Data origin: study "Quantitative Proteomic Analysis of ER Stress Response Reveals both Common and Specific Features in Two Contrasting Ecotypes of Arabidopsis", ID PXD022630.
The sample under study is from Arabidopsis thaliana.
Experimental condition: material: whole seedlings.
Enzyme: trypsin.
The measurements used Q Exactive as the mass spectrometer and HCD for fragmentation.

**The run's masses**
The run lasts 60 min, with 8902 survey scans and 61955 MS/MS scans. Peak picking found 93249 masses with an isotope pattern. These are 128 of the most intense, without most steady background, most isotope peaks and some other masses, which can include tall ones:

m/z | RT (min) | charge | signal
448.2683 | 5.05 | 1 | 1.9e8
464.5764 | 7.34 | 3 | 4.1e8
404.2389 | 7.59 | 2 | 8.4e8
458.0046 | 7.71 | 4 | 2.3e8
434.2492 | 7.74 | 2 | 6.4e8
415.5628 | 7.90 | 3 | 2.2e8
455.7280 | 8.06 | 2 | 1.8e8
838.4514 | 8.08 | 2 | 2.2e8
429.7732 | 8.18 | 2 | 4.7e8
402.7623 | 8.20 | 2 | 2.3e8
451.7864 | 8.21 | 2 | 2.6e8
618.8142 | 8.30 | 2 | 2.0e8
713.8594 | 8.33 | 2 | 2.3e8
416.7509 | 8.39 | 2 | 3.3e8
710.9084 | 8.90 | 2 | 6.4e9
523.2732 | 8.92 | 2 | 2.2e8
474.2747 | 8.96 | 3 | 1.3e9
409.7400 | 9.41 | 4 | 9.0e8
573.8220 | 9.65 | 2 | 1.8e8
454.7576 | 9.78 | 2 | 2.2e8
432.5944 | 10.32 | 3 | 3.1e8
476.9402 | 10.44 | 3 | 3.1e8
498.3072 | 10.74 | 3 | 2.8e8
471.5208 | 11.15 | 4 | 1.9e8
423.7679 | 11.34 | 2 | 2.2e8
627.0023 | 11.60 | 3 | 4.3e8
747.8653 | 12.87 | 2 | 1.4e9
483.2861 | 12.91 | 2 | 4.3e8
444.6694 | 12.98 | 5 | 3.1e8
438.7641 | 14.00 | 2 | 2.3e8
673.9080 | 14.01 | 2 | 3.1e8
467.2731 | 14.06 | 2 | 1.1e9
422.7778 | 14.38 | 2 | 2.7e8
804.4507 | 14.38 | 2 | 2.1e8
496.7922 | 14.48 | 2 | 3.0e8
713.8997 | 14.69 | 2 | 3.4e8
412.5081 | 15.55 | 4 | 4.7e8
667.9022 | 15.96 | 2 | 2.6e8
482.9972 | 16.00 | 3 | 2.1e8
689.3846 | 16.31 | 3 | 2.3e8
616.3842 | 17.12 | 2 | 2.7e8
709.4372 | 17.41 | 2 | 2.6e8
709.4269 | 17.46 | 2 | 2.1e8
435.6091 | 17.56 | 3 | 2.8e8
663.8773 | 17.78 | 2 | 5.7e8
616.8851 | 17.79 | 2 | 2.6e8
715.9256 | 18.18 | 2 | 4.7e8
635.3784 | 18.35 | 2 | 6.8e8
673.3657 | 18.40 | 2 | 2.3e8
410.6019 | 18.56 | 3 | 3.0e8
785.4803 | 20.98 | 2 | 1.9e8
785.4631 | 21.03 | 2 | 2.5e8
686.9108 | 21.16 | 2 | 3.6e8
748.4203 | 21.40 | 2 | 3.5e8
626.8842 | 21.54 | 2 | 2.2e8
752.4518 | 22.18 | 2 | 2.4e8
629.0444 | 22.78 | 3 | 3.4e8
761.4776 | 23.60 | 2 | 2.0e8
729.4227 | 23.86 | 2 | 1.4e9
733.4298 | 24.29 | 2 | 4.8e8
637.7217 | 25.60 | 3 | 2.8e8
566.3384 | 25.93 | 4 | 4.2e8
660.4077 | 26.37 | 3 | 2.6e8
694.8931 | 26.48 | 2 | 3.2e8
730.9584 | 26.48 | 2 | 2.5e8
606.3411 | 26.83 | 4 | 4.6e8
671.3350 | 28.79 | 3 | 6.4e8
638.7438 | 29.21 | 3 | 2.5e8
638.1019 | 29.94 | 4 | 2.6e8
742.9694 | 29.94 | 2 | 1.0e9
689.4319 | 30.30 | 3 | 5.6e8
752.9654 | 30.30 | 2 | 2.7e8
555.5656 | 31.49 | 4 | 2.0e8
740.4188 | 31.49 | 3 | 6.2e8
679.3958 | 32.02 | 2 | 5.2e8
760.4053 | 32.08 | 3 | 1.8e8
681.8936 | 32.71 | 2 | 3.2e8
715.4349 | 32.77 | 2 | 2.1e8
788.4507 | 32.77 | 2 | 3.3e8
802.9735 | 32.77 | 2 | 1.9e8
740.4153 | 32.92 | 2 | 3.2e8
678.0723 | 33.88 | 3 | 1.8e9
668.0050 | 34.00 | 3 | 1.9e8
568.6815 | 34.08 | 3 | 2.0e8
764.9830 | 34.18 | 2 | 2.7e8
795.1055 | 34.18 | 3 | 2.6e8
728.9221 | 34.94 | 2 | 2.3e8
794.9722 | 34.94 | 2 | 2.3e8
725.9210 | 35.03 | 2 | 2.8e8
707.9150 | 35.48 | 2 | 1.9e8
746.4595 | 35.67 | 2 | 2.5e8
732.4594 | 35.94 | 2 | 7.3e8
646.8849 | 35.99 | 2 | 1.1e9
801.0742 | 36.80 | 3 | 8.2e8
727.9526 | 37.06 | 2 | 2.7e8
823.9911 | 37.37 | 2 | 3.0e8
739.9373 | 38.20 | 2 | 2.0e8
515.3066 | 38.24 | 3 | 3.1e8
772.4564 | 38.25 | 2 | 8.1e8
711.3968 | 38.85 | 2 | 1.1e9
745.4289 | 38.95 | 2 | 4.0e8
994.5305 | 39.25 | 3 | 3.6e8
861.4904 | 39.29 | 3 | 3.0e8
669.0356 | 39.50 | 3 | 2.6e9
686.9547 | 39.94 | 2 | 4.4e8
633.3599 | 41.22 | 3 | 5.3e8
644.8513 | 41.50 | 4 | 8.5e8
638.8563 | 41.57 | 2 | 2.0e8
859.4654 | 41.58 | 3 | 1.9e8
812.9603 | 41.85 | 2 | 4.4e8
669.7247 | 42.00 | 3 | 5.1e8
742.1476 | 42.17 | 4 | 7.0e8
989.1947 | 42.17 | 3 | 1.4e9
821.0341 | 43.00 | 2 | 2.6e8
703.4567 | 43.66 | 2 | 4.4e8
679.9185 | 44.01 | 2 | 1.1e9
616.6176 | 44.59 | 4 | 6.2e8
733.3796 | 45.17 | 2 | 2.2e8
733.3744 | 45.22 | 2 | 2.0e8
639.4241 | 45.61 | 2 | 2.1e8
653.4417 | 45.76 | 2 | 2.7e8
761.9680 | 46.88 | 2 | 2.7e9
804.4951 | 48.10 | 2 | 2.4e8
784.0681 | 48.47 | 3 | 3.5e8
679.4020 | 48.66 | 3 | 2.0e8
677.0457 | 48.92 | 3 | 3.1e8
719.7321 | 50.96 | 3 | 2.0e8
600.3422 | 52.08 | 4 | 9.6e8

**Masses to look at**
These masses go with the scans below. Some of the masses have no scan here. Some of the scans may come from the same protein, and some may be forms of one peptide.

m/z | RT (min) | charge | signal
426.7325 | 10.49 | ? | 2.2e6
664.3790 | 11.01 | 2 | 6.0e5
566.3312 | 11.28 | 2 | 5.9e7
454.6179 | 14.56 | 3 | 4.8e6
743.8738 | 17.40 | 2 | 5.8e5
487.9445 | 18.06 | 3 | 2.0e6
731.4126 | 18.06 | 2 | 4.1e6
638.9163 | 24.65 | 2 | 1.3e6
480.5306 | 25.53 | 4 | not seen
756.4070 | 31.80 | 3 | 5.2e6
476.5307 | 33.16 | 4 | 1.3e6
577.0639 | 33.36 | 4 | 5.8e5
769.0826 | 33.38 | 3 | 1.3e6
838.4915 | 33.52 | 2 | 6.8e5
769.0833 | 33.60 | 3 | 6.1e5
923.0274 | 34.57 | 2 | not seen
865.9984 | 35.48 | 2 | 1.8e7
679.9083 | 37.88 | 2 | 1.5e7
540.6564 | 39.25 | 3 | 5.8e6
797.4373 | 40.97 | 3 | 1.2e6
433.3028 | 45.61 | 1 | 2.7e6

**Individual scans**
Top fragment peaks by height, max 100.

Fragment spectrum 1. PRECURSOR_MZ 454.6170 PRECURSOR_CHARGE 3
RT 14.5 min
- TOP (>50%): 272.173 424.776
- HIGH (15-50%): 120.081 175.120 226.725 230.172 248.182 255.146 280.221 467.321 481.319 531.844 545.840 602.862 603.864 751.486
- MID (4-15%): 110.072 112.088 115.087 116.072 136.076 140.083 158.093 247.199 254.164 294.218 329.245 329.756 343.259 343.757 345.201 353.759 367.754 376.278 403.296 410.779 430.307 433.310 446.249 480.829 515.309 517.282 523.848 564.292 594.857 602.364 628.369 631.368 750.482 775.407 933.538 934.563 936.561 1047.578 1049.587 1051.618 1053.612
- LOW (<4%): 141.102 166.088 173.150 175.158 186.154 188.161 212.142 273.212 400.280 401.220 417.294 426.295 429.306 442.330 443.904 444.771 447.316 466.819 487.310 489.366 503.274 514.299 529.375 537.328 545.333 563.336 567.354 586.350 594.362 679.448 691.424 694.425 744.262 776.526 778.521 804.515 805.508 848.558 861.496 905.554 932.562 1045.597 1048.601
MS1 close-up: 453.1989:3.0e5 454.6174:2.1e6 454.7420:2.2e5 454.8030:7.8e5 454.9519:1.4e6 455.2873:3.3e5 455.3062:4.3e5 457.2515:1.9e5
Suggested sequence: (tmt)-K(tmt)FNIEPR (90%)
Fragment matches:
ion	m/z
y2	272.173
b3^2	424.776
whole tag	230.172
y1	175.120
b5^2	545.840
imm F	120.081
y2-NH3	255.146
b4^2	481.319
y1-NH3	158.093
imm R-NH3	112.088
b1^2	294.218
b2^2	367.754
y6	775.407
y2-H2O	254.164
b6^2 M+1	594.857
b6^2	594.362
b3	848.558
b5-NH3^2	537.328
y4	514.299
y3	401.220

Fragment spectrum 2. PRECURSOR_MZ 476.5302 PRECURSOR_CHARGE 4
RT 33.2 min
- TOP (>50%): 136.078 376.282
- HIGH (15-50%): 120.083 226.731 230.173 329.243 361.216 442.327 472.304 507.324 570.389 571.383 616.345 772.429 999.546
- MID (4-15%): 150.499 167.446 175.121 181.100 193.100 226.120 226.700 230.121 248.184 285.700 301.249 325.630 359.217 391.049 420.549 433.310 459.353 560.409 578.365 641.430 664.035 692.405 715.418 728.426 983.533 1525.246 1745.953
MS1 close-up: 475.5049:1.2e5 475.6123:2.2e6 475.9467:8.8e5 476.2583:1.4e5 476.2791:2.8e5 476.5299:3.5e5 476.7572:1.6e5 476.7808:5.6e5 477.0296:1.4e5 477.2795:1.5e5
Suggested sequence: (tmt)-VLQAQDDIVNAMK(tmt) (99%)
Fragment matches:
ion	m/z
y1	376.282
b3	570.389
whole tag	230.173
b2	442.327
y2	507.324
b7	999.546
b1	329.243
b3 M+1	571.383
y4	692.405
b4	641.430
a1	301.249
y3	578.365

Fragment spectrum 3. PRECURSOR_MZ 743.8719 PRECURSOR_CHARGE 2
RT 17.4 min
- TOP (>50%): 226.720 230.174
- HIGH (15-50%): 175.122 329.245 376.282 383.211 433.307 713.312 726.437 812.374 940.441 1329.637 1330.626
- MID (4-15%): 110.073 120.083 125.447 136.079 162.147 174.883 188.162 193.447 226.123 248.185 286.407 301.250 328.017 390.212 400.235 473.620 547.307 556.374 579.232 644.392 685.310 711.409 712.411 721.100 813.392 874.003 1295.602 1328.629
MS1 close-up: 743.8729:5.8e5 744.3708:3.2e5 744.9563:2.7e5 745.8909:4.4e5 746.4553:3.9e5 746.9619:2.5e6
Suggested sequence: (tmt)-C(cam)C(cam)YVQFPQR (99%)
Fragment matches:
ion	m/z
whole tag	230.174
b5	940.441
y1	175.122
b3	713.312
b4	812.374
y3-NH3	383.211
imm F	120.083
a3	685.310
imm Y	136.079
b1	390.212
y3	400.235
y4	547.307
b8-NH3	1295.602

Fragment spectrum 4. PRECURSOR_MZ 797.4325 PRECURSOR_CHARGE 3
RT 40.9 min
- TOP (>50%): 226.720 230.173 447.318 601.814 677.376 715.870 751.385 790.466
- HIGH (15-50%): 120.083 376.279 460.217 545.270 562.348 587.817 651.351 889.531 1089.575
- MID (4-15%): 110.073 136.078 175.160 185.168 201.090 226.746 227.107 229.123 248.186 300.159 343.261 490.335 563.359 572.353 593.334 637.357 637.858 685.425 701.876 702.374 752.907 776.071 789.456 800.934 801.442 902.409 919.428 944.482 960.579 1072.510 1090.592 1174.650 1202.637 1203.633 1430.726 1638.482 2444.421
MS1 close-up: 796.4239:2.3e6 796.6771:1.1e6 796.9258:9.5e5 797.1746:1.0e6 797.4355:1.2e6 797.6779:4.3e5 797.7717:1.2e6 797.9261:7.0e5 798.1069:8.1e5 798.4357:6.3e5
Suggested sequence: (tmt)-C(cam)REEDLGLVEAVLDDAK(tmt) (99%)
Fragment matches:
ion	m/z
b10^2	715.870
b11^2	751.385
y2	447.318
b8^2	601.814
whole tag	230.173
y4	677.376
y5	790.466
b5^2	460.217
b9^2	651.351
y3	562.348
y1	376.279
b7^2	545.270
y6	889.531
y7	960.579
internal DL	229.123
b5	919.428
b10	1430.726
b8 M+1	1203.633
internal VEA	300.159
b8	1202.637
b12^2 M+1	801.442
y3 M+1	563.359
internal EA	201.090
b5-NH3	902.409
b7-NH3	1072.510
b12^2	800.934

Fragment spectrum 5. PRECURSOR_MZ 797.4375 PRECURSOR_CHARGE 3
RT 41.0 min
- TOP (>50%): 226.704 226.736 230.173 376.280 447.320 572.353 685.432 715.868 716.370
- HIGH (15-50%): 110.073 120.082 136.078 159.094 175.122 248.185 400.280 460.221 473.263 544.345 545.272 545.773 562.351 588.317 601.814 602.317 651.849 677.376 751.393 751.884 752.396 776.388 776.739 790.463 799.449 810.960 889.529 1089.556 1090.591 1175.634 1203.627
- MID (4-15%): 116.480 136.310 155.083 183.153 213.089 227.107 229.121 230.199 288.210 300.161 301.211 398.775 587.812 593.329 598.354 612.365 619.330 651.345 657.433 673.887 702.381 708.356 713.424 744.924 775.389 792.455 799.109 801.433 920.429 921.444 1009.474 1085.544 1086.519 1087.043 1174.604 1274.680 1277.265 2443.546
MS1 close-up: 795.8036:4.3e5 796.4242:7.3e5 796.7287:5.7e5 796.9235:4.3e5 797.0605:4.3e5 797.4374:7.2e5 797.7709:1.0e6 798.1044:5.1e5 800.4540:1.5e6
Same precursor as scan 4 and at about the same time. Shared peaks include that scan's b10^2, b11^2, y1, y2, y3, y4, y5 and y6.
Suggested sequence: (tmt)-C(cam)REEDLGLVEAVLDDAK(tmt) (99%)
Fragment matches:
ion	m/z
whole tag	230.173
b10^2 M+1	716.370
y2	447.320
y1	376.280
b10^2	715.868
y5	790.463
b11^2 M+1	751.884
y4	677.376
y3	562.351
b8^2	601.814
b11^2 M+2	752.396
b11^2	751.393
b5^2	460.221
b7^2	545.272
b7	1089.556
y6	889.529
y3-H2O	544.345
b9^2	651.345
internal VEA	300.161

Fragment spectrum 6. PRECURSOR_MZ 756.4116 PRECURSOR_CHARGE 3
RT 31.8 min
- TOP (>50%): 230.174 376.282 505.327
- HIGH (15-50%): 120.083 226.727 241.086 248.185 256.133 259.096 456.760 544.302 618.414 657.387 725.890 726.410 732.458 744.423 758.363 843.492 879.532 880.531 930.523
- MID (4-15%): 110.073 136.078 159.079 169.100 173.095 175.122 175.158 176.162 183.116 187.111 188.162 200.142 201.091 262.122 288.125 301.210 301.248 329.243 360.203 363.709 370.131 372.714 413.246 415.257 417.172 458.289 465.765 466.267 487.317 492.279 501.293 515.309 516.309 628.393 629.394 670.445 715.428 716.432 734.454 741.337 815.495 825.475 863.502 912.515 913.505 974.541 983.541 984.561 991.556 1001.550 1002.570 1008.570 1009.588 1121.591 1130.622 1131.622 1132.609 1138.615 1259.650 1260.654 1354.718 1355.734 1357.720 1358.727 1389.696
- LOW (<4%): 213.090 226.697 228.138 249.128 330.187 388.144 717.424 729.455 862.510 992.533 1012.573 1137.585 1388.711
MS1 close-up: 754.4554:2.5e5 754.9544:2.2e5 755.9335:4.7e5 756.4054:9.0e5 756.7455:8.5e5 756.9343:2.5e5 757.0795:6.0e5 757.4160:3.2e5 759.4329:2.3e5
Suggested sequence: (tmt)-ANEISVSAEEEFNIEK(tmt) (99%)
Fragment matches:
ion	m/z
y2	505.327
whole tag	230.174
y1	376.282
b5	744.423
b4	657.387
b3	544.302
imm F	120.083
y3	618.414
b5-H2O	726.410
b6	843.492
y4	732.458
internal EE	259.096
b7	930.523
internal EE-H2O	241.086
y5 M+1	880.531
y5	879.532
b7-H2O	912.515
internal AE	201.091
b9 M+1	1131.622
b7-NH3	913.505
b6-H2O	825.475
y2-H2O	487.317
b9	1130.622
internal SA	159.079
internal FN	262.122
b8	1001.550
b8 M+1	1002.570
a5	716.432
a4	629.394
internal SAE	288.125
y4-NH3	715.428
a3	516.309
a6	815.495
internal NI-CO	200.142
b2	415.257
b11 M+1	1389.696
b8-H2O	983.541
internal SV-H2O	169.100
y6	1008.570
b9 M+2	1132.609
y6-NH3	991.556
y6 M+1	1009.588
internal EEE-H2O	370.131
internal AE-CO	173.095
b1	301.210
internal SAEE	417.172
b10	1259.650
internal SV	187.111
internal EEE	388.144
b11	1388.711
y5-NH3	862.510
a5 M+1	717.424
internal NI	228.138

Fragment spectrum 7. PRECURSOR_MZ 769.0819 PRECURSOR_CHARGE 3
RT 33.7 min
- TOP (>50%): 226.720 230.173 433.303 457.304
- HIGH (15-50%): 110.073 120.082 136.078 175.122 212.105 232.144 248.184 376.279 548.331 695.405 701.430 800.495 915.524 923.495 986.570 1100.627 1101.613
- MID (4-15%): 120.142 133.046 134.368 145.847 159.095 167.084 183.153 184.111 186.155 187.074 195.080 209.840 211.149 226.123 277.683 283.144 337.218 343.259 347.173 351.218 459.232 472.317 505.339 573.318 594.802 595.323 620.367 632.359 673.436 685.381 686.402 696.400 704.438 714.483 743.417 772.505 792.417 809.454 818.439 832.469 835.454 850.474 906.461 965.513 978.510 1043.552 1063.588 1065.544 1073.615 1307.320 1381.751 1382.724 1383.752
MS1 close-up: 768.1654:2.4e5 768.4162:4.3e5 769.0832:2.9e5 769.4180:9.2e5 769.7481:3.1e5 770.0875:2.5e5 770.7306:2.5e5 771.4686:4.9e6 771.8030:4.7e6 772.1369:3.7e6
Suggested sequence: (tmt)-INPFVDANPNANNFN(deam)GK(tmt) (99%)
Fragment matches:
ion	m/z
whole tag	230.173
b2	457.304
y2	433.303
y3	548.331
b4	701.430
y1	376.279
b6	915.524
imm F	120.082
y4	695.405
b8 M+1	1101.613
y6	923.495
b7	986.570
b5	800.495
b8	1100.627
internal ANP	283.144
b1	343.259
y5	809.454
a4	673.436
a5	772.505
internal PFVD	459.232
y9-NH3^2	594.802
b11	1382.724
y6-NH3	906.461
y5-NH3	792.417
y4 M+1	696.400

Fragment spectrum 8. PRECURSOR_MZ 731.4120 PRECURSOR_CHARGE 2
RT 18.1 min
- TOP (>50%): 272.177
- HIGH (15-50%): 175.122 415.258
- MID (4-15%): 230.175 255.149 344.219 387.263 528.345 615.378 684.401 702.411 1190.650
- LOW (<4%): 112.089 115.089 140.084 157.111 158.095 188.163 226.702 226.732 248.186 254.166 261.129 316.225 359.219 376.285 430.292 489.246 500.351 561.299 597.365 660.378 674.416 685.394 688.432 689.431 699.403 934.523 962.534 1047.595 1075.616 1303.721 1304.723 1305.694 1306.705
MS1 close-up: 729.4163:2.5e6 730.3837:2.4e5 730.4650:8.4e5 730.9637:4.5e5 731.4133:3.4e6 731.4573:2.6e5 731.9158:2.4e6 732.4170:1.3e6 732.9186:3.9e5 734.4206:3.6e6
Suggested sequence: (tmt)-NAISSPYIDPR (99%)
Fragment matches:
ion	m/z
y2	272.177
y1	175.122
b2	415.258
whole tag	230.175
b3	528.345
b5	702.411
b9	1190.650
b4	615.378
y2-NH3	255.149
b1	344.219
b5-H2O	684.401
a2	387.263
y2-H2O	254.166
b7	962.534
a3	500.351
a5	674.416
internal PYID	489.246
y1-NH3	158.095
b4-H2O	597.365
b5-H2O M+1	685.394
imm R-NH3	112.089
internal PY	261.129
a1	316.225
b8	1075.616
y1-H2O	157.111

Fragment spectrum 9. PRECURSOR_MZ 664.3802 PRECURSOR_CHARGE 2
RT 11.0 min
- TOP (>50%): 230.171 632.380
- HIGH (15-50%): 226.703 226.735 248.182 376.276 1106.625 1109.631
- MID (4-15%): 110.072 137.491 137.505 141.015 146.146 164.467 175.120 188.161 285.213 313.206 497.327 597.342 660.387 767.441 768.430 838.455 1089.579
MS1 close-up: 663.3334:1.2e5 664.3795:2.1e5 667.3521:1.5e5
Suggested sequence: unidentified

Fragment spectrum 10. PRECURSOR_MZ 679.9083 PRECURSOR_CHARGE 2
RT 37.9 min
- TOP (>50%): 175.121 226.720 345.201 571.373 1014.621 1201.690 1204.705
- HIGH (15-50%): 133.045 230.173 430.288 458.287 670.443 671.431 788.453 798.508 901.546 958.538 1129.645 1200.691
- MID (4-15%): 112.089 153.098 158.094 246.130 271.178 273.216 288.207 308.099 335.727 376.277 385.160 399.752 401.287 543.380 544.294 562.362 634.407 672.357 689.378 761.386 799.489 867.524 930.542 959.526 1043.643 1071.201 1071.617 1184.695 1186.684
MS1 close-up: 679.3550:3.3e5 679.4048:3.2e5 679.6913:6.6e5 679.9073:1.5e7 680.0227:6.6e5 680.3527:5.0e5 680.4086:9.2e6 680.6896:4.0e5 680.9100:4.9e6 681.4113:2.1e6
Suggested sequence: (tmt)-DLIVQC(cam)LLR (99%)
Fragment matches:
ion	m/z
b3	571.373
y8	1014.621
y1	175.121
b1	345.201
b4	670.443
b5	798.508
whole tag	230.173
b2	458.287
b6	958.538
imm C(cam)	133.045
y6	788.453
a2	430.288
y7	901.546
b8	1184.695
y1-NH3	158.094
a6	930.542
y5	689.378
y2-NH3	271.178
b6 M+1	959.526
a3	543.380
b7	1071.617
y5-NH3	672.357
imm R-NH3	112.089
y3	401.287
y2	288.207
y4-NH3	544.294

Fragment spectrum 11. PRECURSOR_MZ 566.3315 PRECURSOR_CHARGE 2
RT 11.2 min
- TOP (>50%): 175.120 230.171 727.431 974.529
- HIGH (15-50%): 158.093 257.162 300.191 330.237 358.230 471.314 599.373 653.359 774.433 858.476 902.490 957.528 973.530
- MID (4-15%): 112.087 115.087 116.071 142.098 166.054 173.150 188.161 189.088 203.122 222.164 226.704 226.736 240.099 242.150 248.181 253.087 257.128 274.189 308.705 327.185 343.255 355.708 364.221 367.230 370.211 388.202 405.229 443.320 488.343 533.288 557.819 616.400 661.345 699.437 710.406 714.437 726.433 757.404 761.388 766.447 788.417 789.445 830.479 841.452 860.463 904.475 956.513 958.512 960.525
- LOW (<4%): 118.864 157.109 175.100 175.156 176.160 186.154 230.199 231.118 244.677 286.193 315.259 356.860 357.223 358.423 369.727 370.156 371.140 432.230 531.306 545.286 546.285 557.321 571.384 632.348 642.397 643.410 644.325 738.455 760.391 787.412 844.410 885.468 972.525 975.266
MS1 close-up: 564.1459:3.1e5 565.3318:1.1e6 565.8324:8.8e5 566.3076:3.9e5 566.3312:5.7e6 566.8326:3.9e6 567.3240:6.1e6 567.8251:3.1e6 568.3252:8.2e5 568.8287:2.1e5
Suggested sequence: (tmt)-QIQQMVR (99%)
Fragment matches:
ion	m/z
y1	175.120
whole tag	230.171
b4	727.431
b1	358.230
b3	599.373
b2	471.314
b5	858.476
y6	774.433
y1-NH3	158.093
a1	330.237
y2-NH3	257.162
y5	661.345
parent-NH3^2	557.819
imm R-NH3	112.087
y4	533.288
y2	274.189
y3	405.229
a5	830.479
a4	699.437
internal MV-CO	203.122
b4-NH3	710.406
internal IQ	242.150
b5-NH3	841.452
internal QQ	257.128
a2	443.320
y3-NH3	388.202
internal IQQ	370.211
y6-NH3	757.404
parent-H2O^2	557.321
y5-NH3	644.325
internal MV	231.118
y1-H2O	157.109

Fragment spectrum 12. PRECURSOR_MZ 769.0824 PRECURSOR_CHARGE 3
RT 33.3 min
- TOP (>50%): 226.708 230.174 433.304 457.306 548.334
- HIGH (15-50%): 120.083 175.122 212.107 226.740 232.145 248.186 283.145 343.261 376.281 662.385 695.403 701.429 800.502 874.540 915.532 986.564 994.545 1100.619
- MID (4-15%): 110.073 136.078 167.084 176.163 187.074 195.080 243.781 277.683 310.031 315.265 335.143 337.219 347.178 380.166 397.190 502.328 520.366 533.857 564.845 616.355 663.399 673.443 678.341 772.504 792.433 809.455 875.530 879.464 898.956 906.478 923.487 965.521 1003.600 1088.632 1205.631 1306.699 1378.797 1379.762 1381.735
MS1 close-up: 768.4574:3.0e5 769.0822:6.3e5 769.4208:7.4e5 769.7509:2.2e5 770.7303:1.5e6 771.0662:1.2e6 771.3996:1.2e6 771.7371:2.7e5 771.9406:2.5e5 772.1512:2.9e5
Same precursor as scan 7 and at about the same time. The peaks in common include that scan's b7, b8, y1, y2, y3, y4, y5 and y6.
Suggested sequence: (tmt)-INPFVDANPNANNFN(deam)GK(tmt) (99%)
Fragment matches:
ion	m/z
y2	433.304
whole tag	230.174
b2	457.306
y3	548.334
b6	915.532
y1	376.281
b8	1100.619
b4	701.429
internal NP	212.107
y4	695.403
b1	343.261
imm F	120.083
b7	986.564
b5	800.502
y7	994.545
internal ANP	283.145
a1	315.265
y6	923.487
y5	809.455
a4	673.443
y9	1205.631
internal DA	187.074
y6-NH3	906.478
y5-NH3	792.433
a5	772.504
internal ANPN	397.190

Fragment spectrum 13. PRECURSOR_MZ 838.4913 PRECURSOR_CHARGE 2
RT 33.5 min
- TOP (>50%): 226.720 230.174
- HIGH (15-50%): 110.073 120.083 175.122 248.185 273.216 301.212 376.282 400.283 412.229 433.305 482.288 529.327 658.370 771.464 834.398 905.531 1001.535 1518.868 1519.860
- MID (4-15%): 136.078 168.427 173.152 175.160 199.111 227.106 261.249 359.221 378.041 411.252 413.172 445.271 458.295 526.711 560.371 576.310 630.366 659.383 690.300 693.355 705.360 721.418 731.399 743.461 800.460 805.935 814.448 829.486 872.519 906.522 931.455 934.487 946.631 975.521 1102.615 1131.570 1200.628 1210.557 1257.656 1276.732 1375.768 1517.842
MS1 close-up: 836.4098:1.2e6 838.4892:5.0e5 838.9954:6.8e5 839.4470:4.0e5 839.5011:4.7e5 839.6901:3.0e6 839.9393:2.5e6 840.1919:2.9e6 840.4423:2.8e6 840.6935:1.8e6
Suggested sequence: (tmt)-AVEELTEELGK(tmt) (99%)
Fragment matches:
ion	m/z
whole tag	230.174
y1	376.282
b4	658.370
b1	301.212
y2	433.305
b3	529.327
b2	400.283
b5	771.464
a1	273.216
b7	1001.535
y6	905.531
y10	1375.768
parent-H2O^2	829.486
b6	872.519
y6 M+1	906.522
a5	743.461
b4 M+1	659.383

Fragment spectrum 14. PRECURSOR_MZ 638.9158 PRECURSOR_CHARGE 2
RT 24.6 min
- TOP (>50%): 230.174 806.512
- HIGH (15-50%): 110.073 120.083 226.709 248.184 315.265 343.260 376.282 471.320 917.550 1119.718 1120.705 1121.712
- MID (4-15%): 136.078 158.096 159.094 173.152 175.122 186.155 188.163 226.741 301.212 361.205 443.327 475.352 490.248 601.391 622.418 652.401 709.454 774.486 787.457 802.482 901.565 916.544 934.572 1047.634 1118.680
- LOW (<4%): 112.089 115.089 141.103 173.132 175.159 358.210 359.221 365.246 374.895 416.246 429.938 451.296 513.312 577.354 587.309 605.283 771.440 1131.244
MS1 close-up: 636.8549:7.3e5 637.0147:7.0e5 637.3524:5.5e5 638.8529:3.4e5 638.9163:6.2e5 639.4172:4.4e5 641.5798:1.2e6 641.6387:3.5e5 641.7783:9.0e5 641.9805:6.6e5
Suggested sequence: (tmt)-IQPSFVK(tmt) (99%)
Fragment matches:
ion	m/z
whole tag	230.174
y5	806.512
b1	343.260
y1	376.282
b2	471.320
a1	315.265
imm F	120.083
y6-NH3	917.550
y2	475.352
y4	709.454
b5	802.482
y6	934.572
y3	622.418
a2	443.327
a5	774.486

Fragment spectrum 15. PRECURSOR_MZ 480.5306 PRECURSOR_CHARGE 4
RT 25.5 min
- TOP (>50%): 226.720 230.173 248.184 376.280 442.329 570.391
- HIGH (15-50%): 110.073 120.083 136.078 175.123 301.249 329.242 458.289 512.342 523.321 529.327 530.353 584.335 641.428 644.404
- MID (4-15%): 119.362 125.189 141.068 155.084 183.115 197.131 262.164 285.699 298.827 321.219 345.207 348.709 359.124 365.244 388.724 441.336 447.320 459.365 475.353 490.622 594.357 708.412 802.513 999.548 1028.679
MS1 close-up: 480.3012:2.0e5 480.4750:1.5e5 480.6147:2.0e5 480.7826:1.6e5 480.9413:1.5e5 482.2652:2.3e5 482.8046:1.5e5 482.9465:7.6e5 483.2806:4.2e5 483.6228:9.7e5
Relative to scan 2, the neutral mass is about 16.00 Da heavier. Recurring here: scan 2's b1, b2, b3, b4, b7 and y1. Moved by the same mass: scan 2's y2 to 523.321, y3 to 594.357.
Suggested sequence: (tmt)-VLQAQDDIVNAM(ox)K(tmt) (99%)
Fragment matches:
ion	m/z
y1	376.280
whole tag	230.173
b2	442.329
b3	570.391
b1	329.242
b4	641.428
y4-CH4SO	644.404
y3-CH4SO	530.353
a1	301.249
y2	523.321
b7	999.548
y3	594.357
internal QDD	359.124
y2^2	262.164

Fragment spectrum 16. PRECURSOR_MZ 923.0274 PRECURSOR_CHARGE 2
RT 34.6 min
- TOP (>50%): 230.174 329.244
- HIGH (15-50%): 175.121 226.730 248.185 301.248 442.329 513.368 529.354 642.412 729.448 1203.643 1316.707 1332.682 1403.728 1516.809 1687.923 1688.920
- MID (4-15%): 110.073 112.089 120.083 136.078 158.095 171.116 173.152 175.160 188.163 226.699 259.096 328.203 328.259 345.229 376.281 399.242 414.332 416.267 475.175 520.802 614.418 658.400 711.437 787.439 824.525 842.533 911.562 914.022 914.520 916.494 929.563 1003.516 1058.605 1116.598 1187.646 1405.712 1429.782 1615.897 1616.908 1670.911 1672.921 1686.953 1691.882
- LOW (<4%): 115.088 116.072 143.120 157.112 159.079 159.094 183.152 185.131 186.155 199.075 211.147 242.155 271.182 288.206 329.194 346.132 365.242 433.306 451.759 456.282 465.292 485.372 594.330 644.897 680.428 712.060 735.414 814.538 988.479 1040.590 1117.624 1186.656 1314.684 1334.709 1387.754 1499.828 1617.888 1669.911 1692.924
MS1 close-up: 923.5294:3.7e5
Suggested sequence: (tmt)-VIAESLSEEEIAGLR (99%)
Fragment matches:
ion	m/z
whole tag	230.174
b1	329.244
a1	301.248
b2	442.329
y14	1516.809
y1	175.121
y13	1403.728
y11	1203.643
b4	642.412
b5	729.448
b3	513.368
y12	1332.682
b10	1316.707
y5	529.354
y6	658.400
y7	787.439
b6	842.533
y9	1003.516
b8	1058.605
y1-NH3	158.095
b9	1187.646
y10	1116.598
b7	929.563
parent-NH3^2	914.520
y4	416.267
internal EE	259.096
y3-NH3	328.203
a2	414.332
b14	1670.911
y4-NH3	399.242
b7-H2O	911.562
y3	345.229
b5-H2O	711.437
b6-H2O	824.525
y8	916.494
parent-H2O^2	914.022
internal SEEE	475.175
a4	614.418
internal GL	171.116
imm R-NH3	112.089
b11	1429.782
internal GL-CO	143.120
a6	814.538
y2-NH3	271.182
y12-H2O	1314.684
internal IAG	242.155
internal SEE	346.132
b8-H2O	1040.590
a3	485.372
internal IA	185.131
y1-H2O	157.112
y2	288.206

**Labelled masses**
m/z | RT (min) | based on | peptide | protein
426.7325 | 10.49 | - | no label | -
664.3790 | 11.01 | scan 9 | no label | -
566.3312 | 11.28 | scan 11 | (tmt)-QIQQMVR | VHA-E1 (or a close relative)
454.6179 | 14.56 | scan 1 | (tmt)-K(tmt)FNIEPR | CESA1 (or a close relative)
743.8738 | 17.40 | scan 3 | (tmt)-C(cam)C(cam)YVQFPQR | CESA1 (or a close relative)
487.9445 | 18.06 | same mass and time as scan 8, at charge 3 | (tmt)-NAISSPYIDPR | CESA1
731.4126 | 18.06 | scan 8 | (tmt)-NAISSPYIDPR | CESA1
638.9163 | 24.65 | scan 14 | (tmt)-IQPSFVK(tmt) | CESA1 (or a close relative)
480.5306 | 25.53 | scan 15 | (tmt)-VLQAQDDIVNAM(ox)K(tmt) | VHA-E1 (or a close relative)
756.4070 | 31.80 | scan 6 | (tmt)-ANEISVSAEEEFNIEK(tmt) | VHA-E1
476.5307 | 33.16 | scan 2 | (tmt)-VLQAQDDIVNAMK(tmt) | VHA-E1 (or a close relative)
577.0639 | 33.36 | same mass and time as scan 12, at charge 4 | (tmt)-INPFVDANPNANNFN(deam)GK(tmt) | CESA1
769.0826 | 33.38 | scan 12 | (tmt)-INPFVDANPNANNFN(deam)GK(tmt) | CESA1
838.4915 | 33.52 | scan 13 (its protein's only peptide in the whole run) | (tmt)-AVEELTEELGK(tmt) | MAP70.3 (or a close relative) (rests on one peptide)
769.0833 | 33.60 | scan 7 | (tmt)-INPFVDANPNANNFN(deam)GK(tmt) | CESA1
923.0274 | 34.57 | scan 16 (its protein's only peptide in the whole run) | (tmt)-VIAESLSEEEIAGLR | CPK5 (or a close relative) (rests on one peptide)
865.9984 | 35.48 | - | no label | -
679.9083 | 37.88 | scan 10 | (tmt)-DLIVQC(cam)LLR | VHA-E1 (or a close relative)
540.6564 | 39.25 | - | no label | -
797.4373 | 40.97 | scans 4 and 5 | (tmt)-C(cam)REEDLGLVEAVLDDAK(tmt) | VHA-E1
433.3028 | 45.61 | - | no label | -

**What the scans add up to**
- Scans 1, 3, 7, 8, 12 and 14: 5 peptides of Cellulose synthase A catalytic subunit 1 [UDP-forming] (CESA1, O48946). These scans cover residues 176-186, 421-427, 444-450, 588-596 and 1061-1077 of its 1081 residues. 3 of the peptides could also come from a close relative.
- Scans 2, 4, 5, 6, 10, 11 and 15: 5 peptides of V-type proton ATPase subunit E1 (VHA-E1, Q39258). These scans cover residues 9-15, 25-40, 81-93, 116-124 and 134-150 of its 230 residues. 3 of the peptides could also come from a close relative.